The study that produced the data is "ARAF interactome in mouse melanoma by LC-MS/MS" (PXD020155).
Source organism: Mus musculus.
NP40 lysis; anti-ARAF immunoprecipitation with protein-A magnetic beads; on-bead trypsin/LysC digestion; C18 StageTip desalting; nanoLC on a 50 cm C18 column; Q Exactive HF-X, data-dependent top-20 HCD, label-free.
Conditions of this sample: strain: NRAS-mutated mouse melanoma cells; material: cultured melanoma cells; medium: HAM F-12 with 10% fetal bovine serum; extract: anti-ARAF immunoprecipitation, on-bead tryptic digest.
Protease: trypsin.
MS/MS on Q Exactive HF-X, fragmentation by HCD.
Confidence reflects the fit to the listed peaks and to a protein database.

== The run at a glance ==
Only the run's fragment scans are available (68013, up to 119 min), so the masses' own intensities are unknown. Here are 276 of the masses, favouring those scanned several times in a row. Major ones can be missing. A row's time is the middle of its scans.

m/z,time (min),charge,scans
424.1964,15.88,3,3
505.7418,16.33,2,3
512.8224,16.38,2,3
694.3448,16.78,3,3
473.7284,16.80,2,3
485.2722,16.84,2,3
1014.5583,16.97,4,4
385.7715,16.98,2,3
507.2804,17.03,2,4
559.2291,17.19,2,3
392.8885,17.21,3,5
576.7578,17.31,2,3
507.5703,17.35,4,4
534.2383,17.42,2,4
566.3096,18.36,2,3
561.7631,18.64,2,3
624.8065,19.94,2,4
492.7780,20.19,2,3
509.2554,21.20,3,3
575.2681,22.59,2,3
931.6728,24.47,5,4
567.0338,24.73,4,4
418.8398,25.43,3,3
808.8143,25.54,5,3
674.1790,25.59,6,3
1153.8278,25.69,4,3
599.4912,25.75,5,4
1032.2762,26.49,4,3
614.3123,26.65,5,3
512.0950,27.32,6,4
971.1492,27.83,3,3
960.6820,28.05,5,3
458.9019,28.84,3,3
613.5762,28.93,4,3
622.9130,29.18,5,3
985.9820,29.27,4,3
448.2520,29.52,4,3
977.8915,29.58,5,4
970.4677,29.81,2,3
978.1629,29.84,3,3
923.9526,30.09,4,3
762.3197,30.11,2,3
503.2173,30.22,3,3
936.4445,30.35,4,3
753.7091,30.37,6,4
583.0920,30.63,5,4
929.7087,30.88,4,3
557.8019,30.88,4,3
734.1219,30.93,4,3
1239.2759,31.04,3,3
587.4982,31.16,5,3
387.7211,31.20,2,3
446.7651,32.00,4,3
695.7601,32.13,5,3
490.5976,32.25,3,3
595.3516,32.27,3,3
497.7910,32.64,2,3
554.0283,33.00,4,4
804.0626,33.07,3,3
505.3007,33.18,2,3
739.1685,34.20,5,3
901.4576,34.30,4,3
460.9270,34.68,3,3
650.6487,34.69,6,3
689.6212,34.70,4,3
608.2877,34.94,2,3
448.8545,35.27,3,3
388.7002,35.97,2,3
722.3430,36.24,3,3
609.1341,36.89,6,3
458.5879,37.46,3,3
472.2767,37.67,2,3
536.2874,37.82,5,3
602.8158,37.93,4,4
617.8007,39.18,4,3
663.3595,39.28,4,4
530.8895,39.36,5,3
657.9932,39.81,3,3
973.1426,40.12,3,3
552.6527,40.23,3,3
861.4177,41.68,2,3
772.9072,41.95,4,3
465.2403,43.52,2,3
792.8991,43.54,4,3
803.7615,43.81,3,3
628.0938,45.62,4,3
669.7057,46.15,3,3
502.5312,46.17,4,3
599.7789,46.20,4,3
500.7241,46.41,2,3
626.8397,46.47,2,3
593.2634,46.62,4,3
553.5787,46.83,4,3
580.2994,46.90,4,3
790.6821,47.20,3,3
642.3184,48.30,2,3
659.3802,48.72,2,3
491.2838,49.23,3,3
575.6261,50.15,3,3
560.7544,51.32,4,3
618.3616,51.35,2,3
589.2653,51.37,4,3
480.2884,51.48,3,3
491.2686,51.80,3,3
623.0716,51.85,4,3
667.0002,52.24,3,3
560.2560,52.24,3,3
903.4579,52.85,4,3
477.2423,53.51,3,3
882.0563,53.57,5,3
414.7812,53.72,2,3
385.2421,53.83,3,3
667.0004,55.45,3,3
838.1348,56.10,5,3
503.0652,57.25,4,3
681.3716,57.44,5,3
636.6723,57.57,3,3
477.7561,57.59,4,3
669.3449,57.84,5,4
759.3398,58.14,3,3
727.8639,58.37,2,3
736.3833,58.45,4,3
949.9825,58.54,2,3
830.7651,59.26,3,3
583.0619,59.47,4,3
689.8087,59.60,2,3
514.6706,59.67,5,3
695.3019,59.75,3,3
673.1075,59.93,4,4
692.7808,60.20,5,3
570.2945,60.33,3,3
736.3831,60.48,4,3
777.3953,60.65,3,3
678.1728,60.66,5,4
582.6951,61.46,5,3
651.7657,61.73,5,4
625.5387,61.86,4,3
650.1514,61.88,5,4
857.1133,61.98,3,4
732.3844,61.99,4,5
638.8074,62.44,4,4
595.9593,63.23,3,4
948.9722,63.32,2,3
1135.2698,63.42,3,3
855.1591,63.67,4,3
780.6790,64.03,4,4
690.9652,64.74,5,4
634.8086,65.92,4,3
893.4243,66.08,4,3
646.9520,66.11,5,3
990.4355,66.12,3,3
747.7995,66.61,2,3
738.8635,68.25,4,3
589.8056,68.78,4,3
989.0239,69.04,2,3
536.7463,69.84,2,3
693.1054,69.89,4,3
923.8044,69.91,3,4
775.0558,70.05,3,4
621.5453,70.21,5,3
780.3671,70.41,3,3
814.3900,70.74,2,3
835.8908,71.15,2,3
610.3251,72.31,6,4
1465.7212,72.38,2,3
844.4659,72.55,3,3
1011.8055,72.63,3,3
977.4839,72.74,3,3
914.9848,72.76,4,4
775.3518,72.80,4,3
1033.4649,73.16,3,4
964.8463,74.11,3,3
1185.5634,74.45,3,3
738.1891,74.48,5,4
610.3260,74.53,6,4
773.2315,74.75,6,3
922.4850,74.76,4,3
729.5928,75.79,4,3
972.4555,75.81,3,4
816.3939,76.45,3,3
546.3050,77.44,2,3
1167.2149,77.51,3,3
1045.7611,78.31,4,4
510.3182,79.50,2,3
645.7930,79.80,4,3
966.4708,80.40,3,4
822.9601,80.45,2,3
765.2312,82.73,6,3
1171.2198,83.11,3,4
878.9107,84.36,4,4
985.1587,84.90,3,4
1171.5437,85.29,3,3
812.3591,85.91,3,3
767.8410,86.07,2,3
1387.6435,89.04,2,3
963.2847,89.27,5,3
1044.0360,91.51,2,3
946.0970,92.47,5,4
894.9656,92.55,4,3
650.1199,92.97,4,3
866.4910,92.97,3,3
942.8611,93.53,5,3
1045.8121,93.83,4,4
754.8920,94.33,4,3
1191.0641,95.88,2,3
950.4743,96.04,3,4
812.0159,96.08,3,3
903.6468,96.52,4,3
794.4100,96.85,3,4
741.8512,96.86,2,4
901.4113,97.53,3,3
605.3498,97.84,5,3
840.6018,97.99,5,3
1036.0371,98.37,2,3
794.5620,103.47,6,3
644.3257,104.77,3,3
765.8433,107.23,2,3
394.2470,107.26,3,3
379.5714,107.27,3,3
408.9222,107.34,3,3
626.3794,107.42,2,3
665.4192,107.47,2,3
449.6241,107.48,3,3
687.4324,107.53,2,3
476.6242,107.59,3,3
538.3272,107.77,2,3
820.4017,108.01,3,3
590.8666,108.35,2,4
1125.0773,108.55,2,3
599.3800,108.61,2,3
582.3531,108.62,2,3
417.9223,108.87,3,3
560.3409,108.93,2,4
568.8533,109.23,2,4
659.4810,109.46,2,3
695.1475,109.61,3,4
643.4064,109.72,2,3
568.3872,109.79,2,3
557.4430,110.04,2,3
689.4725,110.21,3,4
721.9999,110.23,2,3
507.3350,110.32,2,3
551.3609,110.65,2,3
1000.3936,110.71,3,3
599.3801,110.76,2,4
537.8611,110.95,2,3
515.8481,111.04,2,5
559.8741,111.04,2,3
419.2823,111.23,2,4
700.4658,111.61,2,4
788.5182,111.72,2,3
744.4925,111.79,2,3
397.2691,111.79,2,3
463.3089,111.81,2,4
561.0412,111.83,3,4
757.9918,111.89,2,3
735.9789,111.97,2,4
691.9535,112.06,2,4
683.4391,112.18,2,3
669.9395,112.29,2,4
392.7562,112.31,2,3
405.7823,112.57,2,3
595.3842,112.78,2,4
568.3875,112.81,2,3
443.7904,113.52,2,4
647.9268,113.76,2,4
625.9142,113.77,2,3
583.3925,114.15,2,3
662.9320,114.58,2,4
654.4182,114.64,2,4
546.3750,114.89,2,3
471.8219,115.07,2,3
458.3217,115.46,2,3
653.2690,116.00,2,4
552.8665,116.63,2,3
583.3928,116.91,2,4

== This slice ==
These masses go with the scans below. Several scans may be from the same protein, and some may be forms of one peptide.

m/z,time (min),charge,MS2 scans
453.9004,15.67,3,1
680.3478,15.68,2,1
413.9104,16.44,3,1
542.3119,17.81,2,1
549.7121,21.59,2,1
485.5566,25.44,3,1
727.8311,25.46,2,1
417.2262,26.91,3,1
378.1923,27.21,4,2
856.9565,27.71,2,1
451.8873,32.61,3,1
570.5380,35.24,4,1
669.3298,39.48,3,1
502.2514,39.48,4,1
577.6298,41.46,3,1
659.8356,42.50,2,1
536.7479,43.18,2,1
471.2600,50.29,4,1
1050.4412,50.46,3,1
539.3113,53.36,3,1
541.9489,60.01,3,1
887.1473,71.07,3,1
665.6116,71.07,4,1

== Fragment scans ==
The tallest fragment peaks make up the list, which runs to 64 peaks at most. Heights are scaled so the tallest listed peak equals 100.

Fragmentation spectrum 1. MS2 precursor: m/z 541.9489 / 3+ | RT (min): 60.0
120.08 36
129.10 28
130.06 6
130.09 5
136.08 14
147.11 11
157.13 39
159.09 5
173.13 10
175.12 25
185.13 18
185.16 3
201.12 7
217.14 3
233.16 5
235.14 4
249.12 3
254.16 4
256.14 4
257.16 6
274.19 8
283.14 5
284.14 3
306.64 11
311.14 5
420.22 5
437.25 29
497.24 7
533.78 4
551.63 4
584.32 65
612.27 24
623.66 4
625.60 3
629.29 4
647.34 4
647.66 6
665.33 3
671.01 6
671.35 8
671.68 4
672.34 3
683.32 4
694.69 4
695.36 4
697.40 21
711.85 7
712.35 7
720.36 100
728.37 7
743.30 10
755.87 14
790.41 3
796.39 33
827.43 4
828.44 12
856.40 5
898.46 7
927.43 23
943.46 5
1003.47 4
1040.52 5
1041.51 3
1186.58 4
Plausible peptides:
1. LAPRQDDMLFYVR (0.99)
Source protein: Uncharacterized protein KIAA0930 homolog (Q3UE31)
Fragment matches:
175.12	y1
274.19	y2
437.25	y3
584.32	y4
697.40	y5
828.44	y6
943.46	y7
720.36	y11 2+
755.87	y12 2+
185.13	b2
796.39	b7
927.43	b8
1040.52	b9
257.16	y2-NH3
420.22	y3-NH3
157.13	a2
254.16	int PR
283.14	int FY-CO
311.14	int FY
497.24	int PRQD
612.27	int PRQDD
120.08	F immonium
136.08	Y immonium

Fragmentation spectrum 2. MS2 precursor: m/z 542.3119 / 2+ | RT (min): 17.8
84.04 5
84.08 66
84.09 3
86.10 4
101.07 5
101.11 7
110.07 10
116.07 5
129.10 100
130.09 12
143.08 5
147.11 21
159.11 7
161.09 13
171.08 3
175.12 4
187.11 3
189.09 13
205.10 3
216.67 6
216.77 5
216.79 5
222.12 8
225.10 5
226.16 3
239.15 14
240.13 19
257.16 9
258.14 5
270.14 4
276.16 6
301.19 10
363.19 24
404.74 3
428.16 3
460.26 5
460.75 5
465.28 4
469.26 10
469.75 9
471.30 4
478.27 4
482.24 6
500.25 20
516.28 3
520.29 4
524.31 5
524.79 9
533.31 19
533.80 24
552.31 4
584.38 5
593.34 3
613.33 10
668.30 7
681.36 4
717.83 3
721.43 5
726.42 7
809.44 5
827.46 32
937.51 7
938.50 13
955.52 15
Plausible peptides:
1. KQTLLHSEK (0.99)
Source protein: Protein phosphatase 1 regulatory subunit 12A (Ppp1r12a, Q9DBR7)
Fragment matches:
147.11	y1
276.16	y2
363.19	y3
500.25	y4
613.33	y5
726.42	y6
827.46	y7
955.52	y8
478.27	y8 2+
257.16	b2
471.30	b4
584.38	b5
721.43	b6
404.74	b7 2+
937.51	b8
469.26	b8 2+
129.10	y1-H2O
130.09	y1-NH3
258.14	y2-H2O
482.24	y4-H2O
809.44	y7-H2O
938.50	y8-NH3
469.75	y8-NH3 2+
239.15	b2-H2O
240.13	b2-NH3
460.26	b8-H2O 2+
460.75	b8-NH3 2+
101.11	a1
533.31	parent-H2O 2+
533.80	parent-NH3 2+
225.10	int HS
465.28	int TLLH
84.04	E-H2O immonium
84.08	K-NH3 immonium
86.10	L/I immonium
101.07	Q immonium
110.07	H immonium

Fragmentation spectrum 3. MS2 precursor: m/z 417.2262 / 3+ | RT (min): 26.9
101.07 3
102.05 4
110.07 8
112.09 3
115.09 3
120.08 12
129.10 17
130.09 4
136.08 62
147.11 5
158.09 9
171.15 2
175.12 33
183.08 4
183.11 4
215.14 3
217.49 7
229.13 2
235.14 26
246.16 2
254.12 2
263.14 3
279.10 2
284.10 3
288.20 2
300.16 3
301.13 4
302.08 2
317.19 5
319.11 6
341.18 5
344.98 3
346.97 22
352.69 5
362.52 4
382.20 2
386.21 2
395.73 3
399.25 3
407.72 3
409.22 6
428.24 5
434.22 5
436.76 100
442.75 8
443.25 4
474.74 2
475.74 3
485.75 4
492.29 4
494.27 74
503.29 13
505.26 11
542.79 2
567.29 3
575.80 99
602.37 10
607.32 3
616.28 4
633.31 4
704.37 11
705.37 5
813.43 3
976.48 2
Plausible peptides:
1. VYDNRVSVAAR (0.99)
Source protein: Uncharacterized protein KIAA0930 homolog (Q3UE31)
Fragment matches:
175.12	y1
246.16	y2
317.19	y3
503.29	y5
602.37	y6
436.76	y8 2+
494.27	y9 2+
575.80	y10 2+
263.14	b2
158.09	y1-NH3
229.13	y2-NH3
300.16	y3-NH3
428.24	y8-NH3 2+
485.75	y9-NH3 2+
567.29	y10-NH3 2+
235.14	a2
279.10	int YD
112.09	R-NH3 immonium
136.08	Y immonium

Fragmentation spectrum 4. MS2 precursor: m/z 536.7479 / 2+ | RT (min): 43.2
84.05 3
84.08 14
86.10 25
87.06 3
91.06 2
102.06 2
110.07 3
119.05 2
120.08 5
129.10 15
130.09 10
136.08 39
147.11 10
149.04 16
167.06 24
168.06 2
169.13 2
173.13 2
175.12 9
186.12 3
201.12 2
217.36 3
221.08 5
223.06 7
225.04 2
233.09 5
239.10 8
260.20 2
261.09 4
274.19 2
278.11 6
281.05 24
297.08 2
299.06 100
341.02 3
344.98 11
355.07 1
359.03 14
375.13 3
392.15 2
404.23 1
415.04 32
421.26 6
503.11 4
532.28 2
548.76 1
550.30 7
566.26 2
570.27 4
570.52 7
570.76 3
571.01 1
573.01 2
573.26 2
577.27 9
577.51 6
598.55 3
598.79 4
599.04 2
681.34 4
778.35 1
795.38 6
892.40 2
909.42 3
Plausible peptides:
1. YNNMEFVR (0.99)
Source protein: Uncharacterized protein KIAA0930 homolog (Q3UE31)
Fragment matches:
175.12	y1
274.19	y2
421.26	y3
550.30	y4
681.34	y5
795.38	y6
909.42	y7
278.11	b2
392.15	b3
404.23	y3-NH3
778.35	y6-NH3
892.40	y7-NH3
261.09	b2-NH3
375.13	b3-NH3
84.05	E-H2O immonium
87.06	N immonium
102.06	E immonium
120.08	F immonium
136.08	Y immonium

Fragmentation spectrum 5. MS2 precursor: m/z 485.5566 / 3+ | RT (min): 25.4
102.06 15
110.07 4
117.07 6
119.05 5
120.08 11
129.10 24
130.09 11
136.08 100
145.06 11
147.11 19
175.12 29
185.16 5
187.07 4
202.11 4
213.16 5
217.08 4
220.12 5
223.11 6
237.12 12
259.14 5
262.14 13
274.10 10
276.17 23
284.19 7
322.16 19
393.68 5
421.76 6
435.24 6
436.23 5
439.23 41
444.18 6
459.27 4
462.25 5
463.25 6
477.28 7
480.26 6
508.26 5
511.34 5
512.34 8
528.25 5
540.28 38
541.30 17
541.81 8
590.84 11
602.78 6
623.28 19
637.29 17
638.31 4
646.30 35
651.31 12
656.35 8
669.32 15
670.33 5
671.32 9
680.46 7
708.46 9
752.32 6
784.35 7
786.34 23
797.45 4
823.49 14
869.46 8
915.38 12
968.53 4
Plausible peptides:
1. YSRTYDETYTR (0.99)
Source protein: Protein phosphatase 1 regulatory subunit 12A (Ppp1r12a, Q9DBR7)
Fragment matches:
175.12	y1
276.17	y2
439.23	y3
220.12	y3 2+
540.28	y4
669.32	y5
784.35	y6
602.78	y9 2+
646.30	y10 2+
508.26	b4
671.32	b5
786.34	b6
393.68	b6 2+
915.38	b7
259.14	y2-NH3
651.31	y5-H2O
637.29	y10-H2O 2+
223.11	a2
102.06	E immonium
136.08	Y immonium
Probable co-eluting peptide: SGEVLVNVKEHSR, charge 3, m/z 485.26; its peaks: b2 145.06, b3 274.10, y4 528.25, y5 656.35, y7 869.46, y8 968.53

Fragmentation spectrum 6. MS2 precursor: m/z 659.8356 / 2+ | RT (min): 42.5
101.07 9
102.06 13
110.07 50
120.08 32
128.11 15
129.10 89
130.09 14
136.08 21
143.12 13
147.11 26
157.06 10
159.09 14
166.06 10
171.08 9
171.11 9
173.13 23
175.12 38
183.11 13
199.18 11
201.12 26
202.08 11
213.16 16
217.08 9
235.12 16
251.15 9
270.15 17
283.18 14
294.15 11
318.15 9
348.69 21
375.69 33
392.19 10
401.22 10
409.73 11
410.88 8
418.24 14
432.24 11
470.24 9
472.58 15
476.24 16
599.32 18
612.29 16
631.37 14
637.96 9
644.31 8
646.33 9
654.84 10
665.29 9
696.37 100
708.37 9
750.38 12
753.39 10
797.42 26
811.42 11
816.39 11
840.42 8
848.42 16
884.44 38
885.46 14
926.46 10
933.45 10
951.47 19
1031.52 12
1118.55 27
Plausible peptides:
1. VTSFSTPPTPER (0.99)
Source protein: Uncharacterized protein KIAA0930 homolog (Q3UE31)
Fragment matches:
175.12	y1
401.22	y3
599.32	y5
696.37	y6
348.69	y6 2+
797.42	y7
884.44	y8
1031.52	y9
1118.55	y10
201.12	b2
183.11	b2-H2O
270.15	b3-H2O
173.13	a2
102.06	E immonium
120.08	F immonium

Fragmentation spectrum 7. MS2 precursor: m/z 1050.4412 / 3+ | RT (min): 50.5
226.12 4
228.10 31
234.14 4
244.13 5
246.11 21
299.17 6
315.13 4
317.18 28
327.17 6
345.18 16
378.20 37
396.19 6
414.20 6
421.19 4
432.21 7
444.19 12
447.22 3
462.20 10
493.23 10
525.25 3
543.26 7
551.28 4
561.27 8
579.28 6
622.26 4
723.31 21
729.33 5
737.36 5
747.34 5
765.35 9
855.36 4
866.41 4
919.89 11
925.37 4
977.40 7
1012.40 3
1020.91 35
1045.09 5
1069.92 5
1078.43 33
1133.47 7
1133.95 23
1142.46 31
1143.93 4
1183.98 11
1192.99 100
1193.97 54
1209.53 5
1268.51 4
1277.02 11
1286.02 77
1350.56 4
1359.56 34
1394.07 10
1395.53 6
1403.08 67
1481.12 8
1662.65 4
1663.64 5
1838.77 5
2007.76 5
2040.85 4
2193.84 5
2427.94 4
Plausible peptides:
1. STGVSFWTQDSDENEQERQSDTEDGSSK (0.99)
Source protein: Protein phosphatase 1 regulatory subunit 12A (Ppp1r12a, Q9DBR7)
Fragment matches:
234.14	y2
378.20	y4
493.23	y5
622.26	y6
723.31	y7
925.37	y9
1209.53	y11
855.36	y15 2+
1838.77	y16
919.89	y16 2+
977.40	y17 2+
1020.91	y18 2+
1078.43	y19 2+
1142.46	y20 2+
1192.99	y21 2+
1286.02	y22 2+
1359.56	y23 2+
1403.08	y24 2+
1481.12	y26 2+
246.11	b3
345.18	b4
432.21	b5
579.28	b6
765.35	b7
866.41	b8
1012.40	y18-NH3 2+
1069.92	y19-NH3 2+
1133.47	y20-H2O 2+
1133.95	y20-NH3 2+
1183.98	y21-H2O 2+
1277.02	y22-H2O 2+
1350.56	y23-H2O 2+
1394.07	y24-H2O 2+
228.10	b3-H2O
327.17	b4-H2O
414.20	b5-H2O
561.27	b6-H2O
747.34	b7-H2O
317.18	a4
551.28	a6
737.36	a7
226.12	int GVS-H2O
244.13	int GVS
421.19	int SFW

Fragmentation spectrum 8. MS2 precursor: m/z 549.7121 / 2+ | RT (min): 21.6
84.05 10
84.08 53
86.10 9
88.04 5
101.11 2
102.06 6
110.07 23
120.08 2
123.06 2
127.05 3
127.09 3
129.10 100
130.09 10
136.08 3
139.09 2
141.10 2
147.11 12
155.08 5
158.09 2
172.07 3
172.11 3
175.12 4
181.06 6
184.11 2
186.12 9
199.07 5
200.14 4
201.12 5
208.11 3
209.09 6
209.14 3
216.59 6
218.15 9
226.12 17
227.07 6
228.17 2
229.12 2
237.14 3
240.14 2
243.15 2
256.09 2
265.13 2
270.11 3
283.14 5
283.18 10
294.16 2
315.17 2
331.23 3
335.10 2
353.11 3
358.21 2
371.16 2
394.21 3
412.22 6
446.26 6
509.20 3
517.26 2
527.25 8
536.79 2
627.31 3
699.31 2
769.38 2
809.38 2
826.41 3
Plausible peptides: unknown

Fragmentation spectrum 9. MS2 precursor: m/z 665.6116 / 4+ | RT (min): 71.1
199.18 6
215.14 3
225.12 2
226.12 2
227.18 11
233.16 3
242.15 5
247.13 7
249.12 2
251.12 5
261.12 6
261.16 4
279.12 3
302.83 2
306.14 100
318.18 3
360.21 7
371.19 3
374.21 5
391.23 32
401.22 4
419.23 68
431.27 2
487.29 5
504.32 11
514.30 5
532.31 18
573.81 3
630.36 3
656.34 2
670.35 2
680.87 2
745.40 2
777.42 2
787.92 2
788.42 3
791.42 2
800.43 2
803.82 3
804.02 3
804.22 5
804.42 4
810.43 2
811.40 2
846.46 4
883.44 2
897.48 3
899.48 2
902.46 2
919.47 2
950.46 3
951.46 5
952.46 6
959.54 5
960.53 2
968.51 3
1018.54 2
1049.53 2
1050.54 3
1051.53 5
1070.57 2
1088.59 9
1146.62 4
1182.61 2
Plausible peptides:
1. ETVATRVTGAVDVTLGAVQNSVDKTK (0.90)
Source protein: Perilipin-3 (Plin3, Q9DBG5)
Fragment matches:
791.42	y7
919.47	y8
1018.54	y9
1146.62	y11
573.81	y11 2+
680.87	y13 2+
787.92	y15 2+
777.42	y23 3+
810.43	y24 3+
902.46	y8-NH3
1070.57	y21-H2O 2+
897.48	b9-H2O
968.51	b10-H2O
1182.61	b12-H2O
788.42	y15 2+ iso1

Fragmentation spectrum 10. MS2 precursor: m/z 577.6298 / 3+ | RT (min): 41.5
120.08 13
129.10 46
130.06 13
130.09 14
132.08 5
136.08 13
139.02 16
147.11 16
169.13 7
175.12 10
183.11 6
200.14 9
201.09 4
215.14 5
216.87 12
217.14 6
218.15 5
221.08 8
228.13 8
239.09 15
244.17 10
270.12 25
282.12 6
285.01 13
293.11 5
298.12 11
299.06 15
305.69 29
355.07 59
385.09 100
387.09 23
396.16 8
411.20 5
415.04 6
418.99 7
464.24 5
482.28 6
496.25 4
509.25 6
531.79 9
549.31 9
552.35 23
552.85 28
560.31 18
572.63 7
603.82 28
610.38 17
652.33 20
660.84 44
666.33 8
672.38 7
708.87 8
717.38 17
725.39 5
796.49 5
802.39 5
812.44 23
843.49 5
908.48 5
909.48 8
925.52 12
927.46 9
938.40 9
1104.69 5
Plausible peptides:
1. (-17.03)-QWLNSGHISDVRHAK (0.99)
Source protein: Protein phosphatase 1 regulatory subunit 12A (Ppp1r12a, Q9DBR7)
Fragment matches:
147.11	y1
218.15	y2
610.38	y5
305.69	y5 2+
812.44	y7
925.52	y8
531.79	y9 2+
560.31	y10 2+
603.82	y11 2+
660.84	y12 2+
717.38	y13 2+
298.12	b2
411.20	b3
129.10	y1-H2O
130.09	y1-NH3
200.14	y2-H2O
908.48	y8-NH3
652.33	y12-NH3 2+
708.87	y13-NH3 2+
270.12	a2
282.12	int SGH
396.16	int NSGH

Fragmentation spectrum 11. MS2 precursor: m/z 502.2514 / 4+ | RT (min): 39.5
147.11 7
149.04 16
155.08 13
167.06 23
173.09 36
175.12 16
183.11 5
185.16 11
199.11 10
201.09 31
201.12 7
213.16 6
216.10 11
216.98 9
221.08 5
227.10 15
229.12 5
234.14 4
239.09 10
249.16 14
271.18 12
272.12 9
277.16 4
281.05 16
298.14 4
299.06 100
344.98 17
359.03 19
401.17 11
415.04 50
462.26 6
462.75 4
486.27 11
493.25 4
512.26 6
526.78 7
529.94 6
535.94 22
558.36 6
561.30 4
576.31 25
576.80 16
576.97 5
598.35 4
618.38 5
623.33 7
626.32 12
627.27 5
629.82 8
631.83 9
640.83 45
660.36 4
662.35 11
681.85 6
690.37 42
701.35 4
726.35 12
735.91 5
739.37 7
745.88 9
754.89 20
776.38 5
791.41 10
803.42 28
Plausible peptides:
1. AEAEPEVEVEVYRRDSK (0.99)
Source protein: Uncharacterized protein KIAA0930 homolog (Q3UE31)
Fragment matches:
147.11	y1
234.14	y2
462.26	y7 2+
526.78	y8 2+
576.31	y9 2+
640.83	y10 2+
690.37	y11 2+
754.89	y12 2+
803.42	y13 2+
535.94	y13 3+
201.09	b2
272.12	b3
401.17	b4
627.27	b6
631.83	y10-H2O 2+
745.88	y12-H2O 2+
173.09	a2
298.14	int AEP

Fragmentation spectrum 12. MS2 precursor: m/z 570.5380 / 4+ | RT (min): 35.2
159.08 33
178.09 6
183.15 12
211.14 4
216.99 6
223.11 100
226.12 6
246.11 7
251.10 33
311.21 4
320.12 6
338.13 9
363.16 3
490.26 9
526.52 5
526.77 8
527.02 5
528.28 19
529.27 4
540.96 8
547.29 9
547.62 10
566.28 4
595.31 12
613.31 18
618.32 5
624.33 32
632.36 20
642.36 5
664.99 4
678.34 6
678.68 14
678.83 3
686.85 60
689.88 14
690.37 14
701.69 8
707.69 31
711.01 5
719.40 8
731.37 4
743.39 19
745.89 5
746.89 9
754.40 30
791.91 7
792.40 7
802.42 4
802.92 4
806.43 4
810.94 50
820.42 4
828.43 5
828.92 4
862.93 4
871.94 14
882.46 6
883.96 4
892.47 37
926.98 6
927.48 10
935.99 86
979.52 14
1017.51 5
Plausible peptides:
1. SASYSYLEDRKPYSSRLEK (0.99)
Source protein: Protein phosphatase 1 regulatory subunit 12A (Ppp1r12a, Q9DBR7)
Fragment matches:
719.40	y6
882.46	y7
979.52	y8
490.26	y8 2+
689.88	y11 2+
754.40	y12 2+
810.94	y13 2+
540.96	y13 3+
892.47	y14 2+
595.31	y14 3+
935.99	y15 2+
624.33	y15 3+
1017.51	y16 2+
678.68	y16 3+
707.69	y17 3+
731.37	y18 3+
159.08	b2
246.11	b3
802.42	y13-NH3 2+
883.96	y14-NH3 2+
926.98	y15-H2O 2+
927.48	y15-NH3 2+
566.28	parent-NH3 4+
223.11	int SY-CO
251.10	int SY
320.12	int SYS-H2O
338.13	int SYS
529.27	int EDRK
802.92	y13-NH3 2+ iso1

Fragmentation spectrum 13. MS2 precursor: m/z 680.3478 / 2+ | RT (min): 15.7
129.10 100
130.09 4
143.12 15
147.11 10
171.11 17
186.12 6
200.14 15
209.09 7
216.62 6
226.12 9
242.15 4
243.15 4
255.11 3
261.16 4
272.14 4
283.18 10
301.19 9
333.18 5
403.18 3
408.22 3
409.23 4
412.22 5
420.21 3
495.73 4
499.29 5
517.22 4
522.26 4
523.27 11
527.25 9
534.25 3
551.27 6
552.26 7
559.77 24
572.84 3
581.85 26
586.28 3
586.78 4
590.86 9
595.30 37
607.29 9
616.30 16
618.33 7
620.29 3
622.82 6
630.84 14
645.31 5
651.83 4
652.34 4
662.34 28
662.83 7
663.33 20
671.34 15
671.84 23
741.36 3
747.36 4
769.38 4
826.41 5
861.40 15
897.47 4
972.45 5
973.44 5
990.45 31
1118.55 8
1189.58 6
Plausible peptides:
1. GLAKENEREGEK (0.99)
Source protein: Protein phosphatase 1 regulatory subunit 12A (Ppp1r12a, Q9DBR7)
Fragment matches:
147.11	y1
333.18	y3
747.36	y6
861.40	y7
990.45	y8
495.73	y8 2+
1118.55	y9
559.77	y9 2+
1189.58	y10
595.30	y10 2+
651.83	y11 2+
171.11	b2
242.15	b3
499.29	b5
607.29	b11 2+
129.10	y1-H2O
130.09	y1-NH3
972.45	y8-H2O
551.27	y9-NH3 2+
586.78	y10-NH3 2+
143.12	a2
671.34	parent-H2O 2+
671.84	parent-NH3 2+
200.14	int AK

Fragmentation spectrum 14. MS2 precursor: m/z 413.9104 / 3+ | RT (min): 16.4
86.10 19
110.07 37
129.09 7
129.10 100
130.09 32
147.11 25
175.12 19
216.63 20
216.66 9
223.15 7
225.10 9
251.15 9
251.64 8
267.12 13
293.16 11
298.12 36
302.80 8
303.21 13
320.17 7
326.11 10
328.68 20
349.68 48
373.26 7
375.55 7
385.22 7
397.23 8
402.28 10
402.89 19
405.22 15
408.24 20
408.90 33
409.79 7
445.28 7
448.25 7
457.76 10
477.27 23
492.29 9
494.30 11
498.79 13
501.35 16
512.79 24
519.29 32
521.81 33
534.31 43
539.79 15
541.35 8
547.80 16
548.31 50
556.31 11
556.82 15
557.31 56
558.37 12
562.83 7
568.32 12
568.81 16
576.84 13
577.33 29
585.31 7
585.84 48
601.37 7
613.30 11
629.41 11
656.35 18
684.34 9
Compared with scan 2, this peptide measures about 156.10 Da heavier. Shifted by that mass, divided by the ion's charge: that scan's y1 to 303.21 (y2 here), y3 to 519.29 (y4 here), y4 to 656.35 (y5 here), y8 2+ to 556.31 (y9 2+ here).
Plausible peptides:
1. KQTLLHSEKR (0.99)
Source protein: Protein phosphatase 1 regulatory subunit 12A (Ppp1r12a, Q9DBR7)
Fragment matches:
175.12	y1
303.21	y2
216.63	y3 2+
519.29	y4
656.35	y5
328.68	y5 2+
385.22	y6 2+
492.29	y8 2+
556.31	y9 2+
320.17	y5-NH3 2+
547.80	y9-NH3 2+
408.24	parent-NH3 3+
86.10	L/I immonium
110.07	H immonium
Probable co-eluting peptide: AQREQAIRAAK, charge 3, m/z 414.57; its peaks: y1 147.11, y5 558.37, b5 613.30, y6 629.41, b6 684.34

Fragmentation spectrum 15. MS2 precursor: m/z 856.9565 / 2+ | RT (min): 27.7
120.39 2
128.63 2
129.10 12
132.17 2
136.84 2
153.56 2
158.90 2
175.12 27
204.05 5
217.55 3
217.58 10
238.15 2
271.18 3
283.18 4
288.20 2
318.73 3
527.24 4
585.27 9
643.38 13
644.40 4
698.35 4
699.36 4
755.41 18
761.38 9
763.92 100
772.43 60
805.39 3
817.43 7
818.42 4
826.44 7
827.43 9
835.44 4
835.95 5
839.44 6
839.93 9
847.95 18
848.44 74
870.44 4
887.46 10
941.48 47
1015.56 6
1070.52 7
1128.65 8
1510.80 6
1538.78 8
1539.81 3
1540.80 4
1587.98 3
Plausible peptides:
1. ADNQRLKDENGALIR (0.99)
Source protein: Protein phosphatase 1 regulatory subunit 12A (Ppp1r12a, Q9DBR7)
Fragment matches:
175.12	y1
288.20	y2
643.38	y6
772.43	y7
887.46	y8
1015.56	y9
1128.65	y10
763.92	y13 2+
585.27	b5
698.35	b6
826.44	b7
941.48	b8
1070.52	b9
1538.78	b14
271.18	y2-NH3
755.41	y7-NH3
870.44	y8-NH3
527.24	b9-NH3 2+
761.38	b14-NH3 2+
1510.80	a14
847.95	parent-H2O 2+
848.44	parent-NH3 2+

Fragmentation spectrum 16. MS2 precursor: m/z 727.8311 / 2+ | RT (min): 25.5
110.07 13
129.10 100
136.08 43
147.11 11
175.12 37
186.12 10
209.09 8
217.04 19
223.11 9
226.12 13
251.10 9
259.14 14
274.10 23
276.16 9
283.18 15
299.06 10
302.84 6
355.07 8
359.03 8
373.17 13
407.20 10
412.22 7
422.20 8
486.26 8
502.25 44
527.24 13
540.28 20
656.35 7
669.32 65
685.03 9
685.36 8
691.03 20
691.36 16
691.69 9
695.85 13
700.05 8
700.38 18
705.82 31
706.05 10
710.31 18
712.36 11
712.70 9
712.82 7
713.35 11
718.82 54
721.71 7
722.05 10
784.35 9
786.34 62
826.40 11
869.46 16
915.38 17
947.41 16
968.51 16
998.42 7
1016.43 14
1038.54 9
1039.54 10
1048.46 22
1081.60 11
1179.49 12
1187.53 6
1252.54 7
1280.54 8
Same neutral mass as scan 5, in a different charge state and at about the same time. Shared peaks include scan 5's b6, b7, y1, y4, y5 and y6.
Plausible peptides:
1. YSRTYDETYTR (0.99)
Source protein: Protein phosphatase 1 regulatory subunit 12A (Ppp1r12a, Q9DBR7)
Fragment matches:
175.12	y1
540.28	y4
669.32	y5
784.35	y6
947.41	y7
1048.46	y8
251.10	b2
407.20	b3
786.34	b6
915.38	b7
1016.43	b8
1179.49	b9
1280.54	b10
259.14	y2-NH3
422.20	y3-NH3
1187.53	y9-NH3
998.42	b8-H2O
223.11	a2
718.82	parent-H2O 2+
136.08	Y immonium

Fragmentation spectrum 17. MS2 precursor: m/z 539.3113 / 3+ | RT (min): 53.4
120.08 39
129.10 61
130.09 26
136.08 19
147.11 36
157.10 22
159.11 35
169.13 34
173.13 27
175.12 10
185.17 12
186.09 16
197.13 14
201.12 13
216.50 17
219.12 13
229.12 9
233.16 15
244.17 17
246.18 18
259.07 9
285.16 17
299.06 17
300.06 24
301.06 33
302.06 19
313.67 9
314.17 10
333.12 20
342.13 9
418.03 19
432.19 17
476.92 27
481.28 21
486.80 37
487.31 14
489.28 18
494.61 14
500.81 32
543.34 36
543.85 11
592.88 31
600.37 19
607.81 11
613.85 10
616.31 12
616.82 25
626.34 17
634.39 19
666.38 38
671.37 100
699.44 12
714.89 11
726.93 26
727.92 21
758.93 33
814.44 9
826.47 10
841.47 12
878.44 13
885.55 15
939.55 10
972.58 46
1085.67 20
Plausible peptides:
1. VGQM(+15.99)VISGVDRVLVK (0.99)
Source protein: Perilipin-3 (Plin3, Q9DBG5)
Fragment matches:
147.11	y1
246.18	y2
885.55	y8
972.58	y9
486.80	y9 2+
1085.67	y10
543.34	y10 2+
592.88	y11 2+
666.38	y12 2+
758.93	y14 2+
157.10	b2
285.16	b3
432.19	b4
130.09	y1-NH3
634.39	y12-CH4SO 2+
726.93	y14-CH4SO 2+
626.34	b6-H2O
129.10	a2
333.12	int GQM(+15.99)

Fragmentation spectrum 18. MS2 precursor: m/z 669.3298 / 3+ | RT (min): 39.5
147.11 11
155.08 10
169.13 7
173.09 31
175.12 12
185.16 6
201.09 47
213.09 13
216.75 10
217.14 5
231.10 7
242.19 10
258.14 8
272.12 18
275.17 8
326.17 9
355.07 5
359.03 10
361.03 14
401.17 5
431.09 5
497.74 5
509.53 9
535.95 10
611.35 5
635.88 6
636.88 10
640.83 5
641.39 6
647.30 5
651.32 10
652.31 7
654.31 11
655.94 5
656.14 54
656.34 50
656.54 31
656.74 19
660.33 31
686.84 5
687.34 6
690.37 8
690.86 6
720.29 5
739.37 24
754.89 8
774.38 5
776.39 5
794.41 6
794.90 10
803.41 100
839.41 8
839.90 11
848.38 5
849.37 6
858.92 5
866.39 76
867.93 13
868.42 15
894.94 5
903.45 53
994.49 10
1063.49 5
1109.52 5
The same neutral mass as scan 11, in a different charge state and at about the same time. Shared peaks include that scan's b2, b3, b4, y1, y10 2+, y11 2+, y12 2+ and y13 2+.
Plausible peptides:
1. AEAEPEVEVEVYRRDSK (0.90)
Source protein: Uncharacterized protein KIAA0930 homolog (Q3UE31)
Fragment matches:
147.11	y1
640.83	y10 2+
690.37	y11 2+
754.89	y12 2+
803.41	y13 2+
867.93	y14 2+
903.45	y15 2+
201.09	b2
272.12	b3
401.17	b4
794.41	y13-H2O 2+
794.90	y13-NH3 2+
858.92	y14-H2O 2+
894.94	y15-NH3 2+
173.09	a2
326.17	int PEV

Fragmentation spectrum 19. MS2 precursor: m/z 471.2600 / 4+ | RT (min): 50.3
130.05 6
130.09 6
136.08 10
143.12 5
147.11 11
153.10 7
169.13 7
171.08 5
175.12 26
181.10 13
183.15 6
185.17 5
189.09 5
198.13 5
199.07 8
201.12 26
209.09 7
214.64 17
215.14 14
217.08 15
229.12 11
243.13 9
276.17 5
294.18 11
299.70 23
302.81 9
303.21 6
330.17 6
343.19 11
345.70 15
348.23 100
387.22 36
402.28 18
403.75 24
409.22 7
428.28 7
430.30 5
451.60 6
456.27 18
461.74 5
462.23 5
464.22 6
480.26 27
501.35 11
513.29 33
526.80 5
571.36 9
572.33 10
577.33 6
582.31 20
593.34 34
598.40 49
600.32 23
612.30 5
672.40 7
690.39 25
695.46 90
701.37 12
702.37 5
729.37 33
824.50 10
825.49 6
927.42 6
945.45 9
Plausible peptides:
1. RWIGSETDLEPPVVKR (0.99)
Source protein: Protein phosphatase 1 regulatory subunit 12A (Ppp1r12a, Q9DBR7)
Fragment matches:
175.12	y1
303.21	y2
402.28	y3
501.35	y4
598.40	y5
299.70	y5 2+
695.46	y6
348.23	y6 2+
824.50	y7
526.80	y9 2+
577.33	y10 2+
343.19	b2
456.27	b3
513.29	b4
600.32	b5
729.37	b6
945.45	b8
403.75	y7-H2O 2+
582.31	b5-H2O
464.22	b8-H2O 2+
428.28	a3
572.33	a5
701.37	a6
189.09	int SE-CO
199.07	int SE-H2O
201.12	int DL-CO
215.14	int LE-CO
217.08	int SE
229.12	int DL
243.13	int LE
294.18	int PPV
330.17	int TDL

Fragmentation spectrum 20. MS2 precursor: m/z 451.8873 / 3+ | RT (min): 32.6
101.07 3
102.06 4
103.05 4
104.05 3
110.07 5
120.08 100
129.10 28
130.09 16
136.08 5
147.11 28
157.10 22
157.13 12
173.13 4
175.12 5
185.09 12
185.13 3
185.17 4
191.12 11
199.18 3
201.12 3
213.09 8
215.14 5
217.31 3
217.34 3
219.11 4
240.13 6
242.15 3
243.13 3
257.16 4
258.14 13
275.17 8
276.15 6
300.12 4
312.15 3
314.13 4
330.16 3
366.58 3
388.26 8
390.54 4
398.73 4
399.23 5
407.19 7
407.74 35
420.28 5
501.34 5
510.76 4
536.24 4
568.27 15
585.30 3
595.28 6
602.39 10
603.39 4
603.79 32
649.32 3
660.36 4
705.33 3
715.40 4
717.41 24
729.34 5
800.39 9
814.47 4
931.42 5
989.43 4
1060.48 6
Plausible peptides:
1. FADRSQLEMEK (0.99)
Source protein: Protein phosphatase 1 regulatory subunit 12A (Ppp1r12a, Q9DBR7)
Fragment matches:
147.11	y1
276.15	y2
407.19	y3
536.24	y4
649.32	y5
510.76	y8 2+
568.27	y9 2+
603.79	y10 2+
219.11	b2
705.33	b6
129.10	y1-H2O
130.09	y1-NH3
258.14	y2-H2O
595.28	y10-NH3 2+
191.12	a2
215.14	int LE-CO
242.15	int QL
243.13	int LE
101.07	Q immonium
102.06	E immonium
104.05	M immonium
120.08	F immonium
Probable co-eluting peptide: SPDTILQK, charge 2, m/z 451.25; its peaks: b2 185.09, y2 275.17, b3 300.12, y3 388.26, y4 501.34, y6 717.41, y7 814.47

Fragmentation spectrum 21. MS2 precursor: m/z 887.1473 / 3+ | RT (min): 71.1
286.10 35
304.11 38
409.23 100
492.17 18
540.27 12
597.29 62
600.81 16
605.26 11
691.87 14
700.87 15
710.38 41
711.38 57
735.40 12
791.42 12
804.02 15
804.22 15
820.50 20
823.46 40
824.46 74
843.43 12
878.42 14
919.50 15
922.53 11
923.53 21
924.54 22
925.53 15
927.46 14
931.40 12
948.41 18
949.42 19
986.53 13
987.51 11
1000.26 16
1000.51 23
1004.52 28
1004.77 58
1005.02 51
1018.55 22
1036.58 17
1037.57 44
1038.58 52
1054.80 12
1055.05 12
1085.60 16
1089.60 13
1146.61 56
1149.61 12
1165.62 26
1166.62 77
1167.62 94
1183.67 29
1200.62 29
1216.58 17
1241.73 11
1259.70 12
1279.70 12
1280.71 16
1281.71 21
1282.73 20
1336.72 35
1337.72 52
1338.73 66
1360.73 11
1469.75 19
Same neutral mass as scan 9, at another charge and at about the same time. Shared peaks include scan 9's y7, y9 and y11.
Plausible peptides:
1. ETVATRVTGAVDVTLGAVQNSVDKTK (0.90)
Source protein: Perilipin-3 (Plin3, Q9DBG5)
Fragment matches:
791.42	y7
919.50	y8
1018.55	y9
1089.60	y10
1146.61	y11
1259.70	y12
1360.73	y13
1165.62	y23 2+
986.53	b10
1085.60	b11
1200.62	b12
600.81	b12 2+
700.87	b14 2+
691.87	b14-H2O 2+

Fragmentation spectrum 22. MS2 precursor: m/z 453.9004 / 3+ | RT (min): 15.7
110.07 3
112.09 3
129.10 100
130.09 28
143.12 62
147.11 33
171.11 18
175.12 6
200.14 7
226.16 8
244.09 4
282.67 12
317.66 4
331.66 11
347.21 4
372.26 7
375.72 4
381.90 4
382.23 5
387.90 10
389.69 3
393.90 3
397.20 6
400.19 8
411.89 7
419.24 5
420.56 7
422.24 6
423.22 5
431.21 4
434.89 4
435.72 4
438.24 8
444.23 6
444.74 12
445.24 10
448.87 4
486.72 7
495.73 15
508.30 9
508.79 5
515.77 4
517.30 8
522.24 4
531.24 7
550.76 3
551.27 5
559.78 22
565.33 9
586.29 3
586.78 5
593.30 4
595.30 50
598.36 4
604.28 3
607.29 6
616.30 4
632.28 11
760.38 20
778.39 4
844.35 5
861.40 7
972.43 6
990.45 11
Same neutral mass as scan 13, at another charge and at about the same time. The peaks in common include scan 13's b2, b11 2+, y1, y7, y8, y8 2+, y9 2+ and y10 2+.
Plausible peptides:
1. GLAKENEREGEK (0.90)
Source protein: Protein phosphatase 1 regulatory subunit 12A (Ppp1r12a, Q9DBR7)
Fragment matches:
147.11	y1
861.40	y7
431.21	y7 2+
990.45	y8
495.73	y8 2+
559.78	y9 2+
595.30	y10 2+
397.20	y10 3+
434.89	y11 3+
171.11	b2
607.29	b11 2+
129.10	y1-H2O
130.09	y1-NH3
972.43	y8-H2O
486.72	y8-H2O 2+
551.27	y9-NH3 2+
586.29	y10-H2O 2+
586.78	y10-NH3 2+
143.12	a2
200.14	int AK
244.09	int EN
400.19	int NER
112.09	R-NH3 immonium

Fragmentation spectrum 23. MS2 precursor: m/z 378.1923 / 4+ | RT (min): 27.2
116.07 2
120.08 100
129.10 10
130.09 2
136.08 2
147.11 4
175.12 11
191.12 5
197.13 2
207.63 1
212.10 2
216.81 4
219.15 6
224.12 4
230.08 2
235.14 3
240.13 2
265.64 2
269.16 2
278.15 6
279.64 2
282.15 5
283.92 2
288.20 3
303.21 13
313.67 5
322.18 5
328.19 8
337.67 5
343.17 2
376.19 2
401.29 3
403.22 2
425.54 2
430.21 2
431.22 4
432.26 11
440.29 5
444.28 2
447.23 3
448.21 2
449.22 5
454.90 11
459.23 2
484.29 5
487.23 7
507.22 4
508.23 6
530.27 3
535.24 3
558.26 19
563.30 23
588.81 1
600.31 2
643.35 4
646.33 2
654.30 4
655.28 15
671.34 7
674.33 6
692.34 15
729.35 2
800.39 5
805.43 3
Against scan 20, the neutral mass is about 156.10 Da heavier. Moved by the same mass: scan 20's y1 to 303.21 (y2 here), y2 to 432.26 (y3 here), y3 to 563.30 (y4 here), y4 to 692.34 (y5 here), y5 to 805.43 (y6 here).
Plausible peptides:
1. FADRSQLEMEKR (0.99)
Source protein: Protein phosphatase 1 regulatory subunit 12A (Ppp1r12a, Q9DBR7)
Fragment matches:
175.12	y1
303.21	y2
432.26	y3
563.30	y4
282.15	y4 2+
692.34	y5
805.43	y6
403.22	y6 2+
588.81	y9 2+
646.33	y10 2+
431.22	y10 3+
454.90	y11 3+
207.63	y3-H2O 2+
674.33	y5-H2O
337.67	y5-H2O 2+
191.12	a2
343.17	int ADR
430.21	int ADRS
487.23	int DRSQ
120.08	F immonium

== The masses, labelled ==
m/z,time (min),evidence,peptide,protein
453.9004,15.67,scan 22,GLAKENEREGEK,Ppp1r12a
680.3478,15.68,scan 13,GLAKENEREGEK,Ppp1r12a
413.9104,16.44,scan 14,KQTLLHSEKR,Ppp1r12a
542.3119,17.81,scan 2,KQTLLHSEK,Ppp1r12a
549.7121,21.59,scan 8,no label,-
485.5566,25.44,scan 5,YSRTYDETYTR,Ppp1r12a
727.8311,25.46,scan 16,YSRTYDETYTR,Ppp1r12a
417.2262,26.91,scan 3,VYDNRVSVAAR,Uncharacterized protein KIAA0930 homolog (Q3UE31)
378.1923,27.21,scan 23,FADRSQLEMEKR,Ppp1r12a
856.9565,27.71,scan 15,ADNQRLKDENGALIR,Ppp1r12a
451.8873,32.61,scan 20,FADRSQLEMEK,Ppp1r12a
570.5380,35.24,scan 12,SASYSYLEDRKPYSSRLEK,Ppp1r12a
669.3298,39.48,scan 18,AEAEPEVEVEVYRRDSK,Uncharacterized protein KIAA0930 homolog (Q3UE31)
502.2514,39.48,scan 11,AEAEPEVEVEVYRRDSK,Uncharacterized protein KIAA0930 homolog (Q3UE31)
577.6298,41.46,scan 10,(-17.03)-QWLNSGHISDVRHAK,Ppp1r12a
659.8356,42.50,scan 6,VTSFSTPPTPER,Uncharacterized protein KIAA0930 homolog (Q3UE31)
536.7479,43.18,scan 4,YNNMEFVR,Uncharacterized protein KIAA0930 homolog (Q3UE31)
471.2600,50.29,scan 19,RWIGSETDLEPPVVKR,Ppp1r12a
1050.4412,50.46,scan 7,STGVSFWTQDSDENEQERQSDTEDGSSK,Ppp1r12a
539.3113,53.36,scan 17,VGQM(+15.99)VISGVDRVLVK,Plin3
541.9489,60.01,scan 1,LAPRQDDMLFYVR,Uncharacterized protein KIAA0930 homolog (Q3UE31)
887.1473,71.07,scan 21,ETVATRVTGAVDVTLGAVQNSVDKTK,Plin3
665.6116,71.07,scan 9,ETVATRVTGAVDVTLGAVQNSVDKTK,Plin3

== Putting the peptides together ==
- Scans 1, 3, 4, 6, 11 and 18: 5 peptides of Uncharacterized protein KIAA0930 homolog (Q3UE31). These scans cover residues 44-56, 73-89, 216-226, 238-245 and 285-296 of its 404 residues.
- Scans 2, 5, 7, 10, 12, 13, 14, 15, 16, 19, 20, 22 and 23: 11 peptides of Protein phosphatase 1 regulatory subunit 12A (Ppp1r12a, Q9DBR7). These scans cover residues 16-31, 183-197, 286-295, 756-766, 812-823, 851-878, 907-925, 973-984 and 1008-1022 of its 1029 residues.
- Scans 9, 17 and 21: 2 peptides of Perilipin-3 (Plin3, Q9DBG5). These scans cover residues 145-170 and 185-199 of its 437 residues.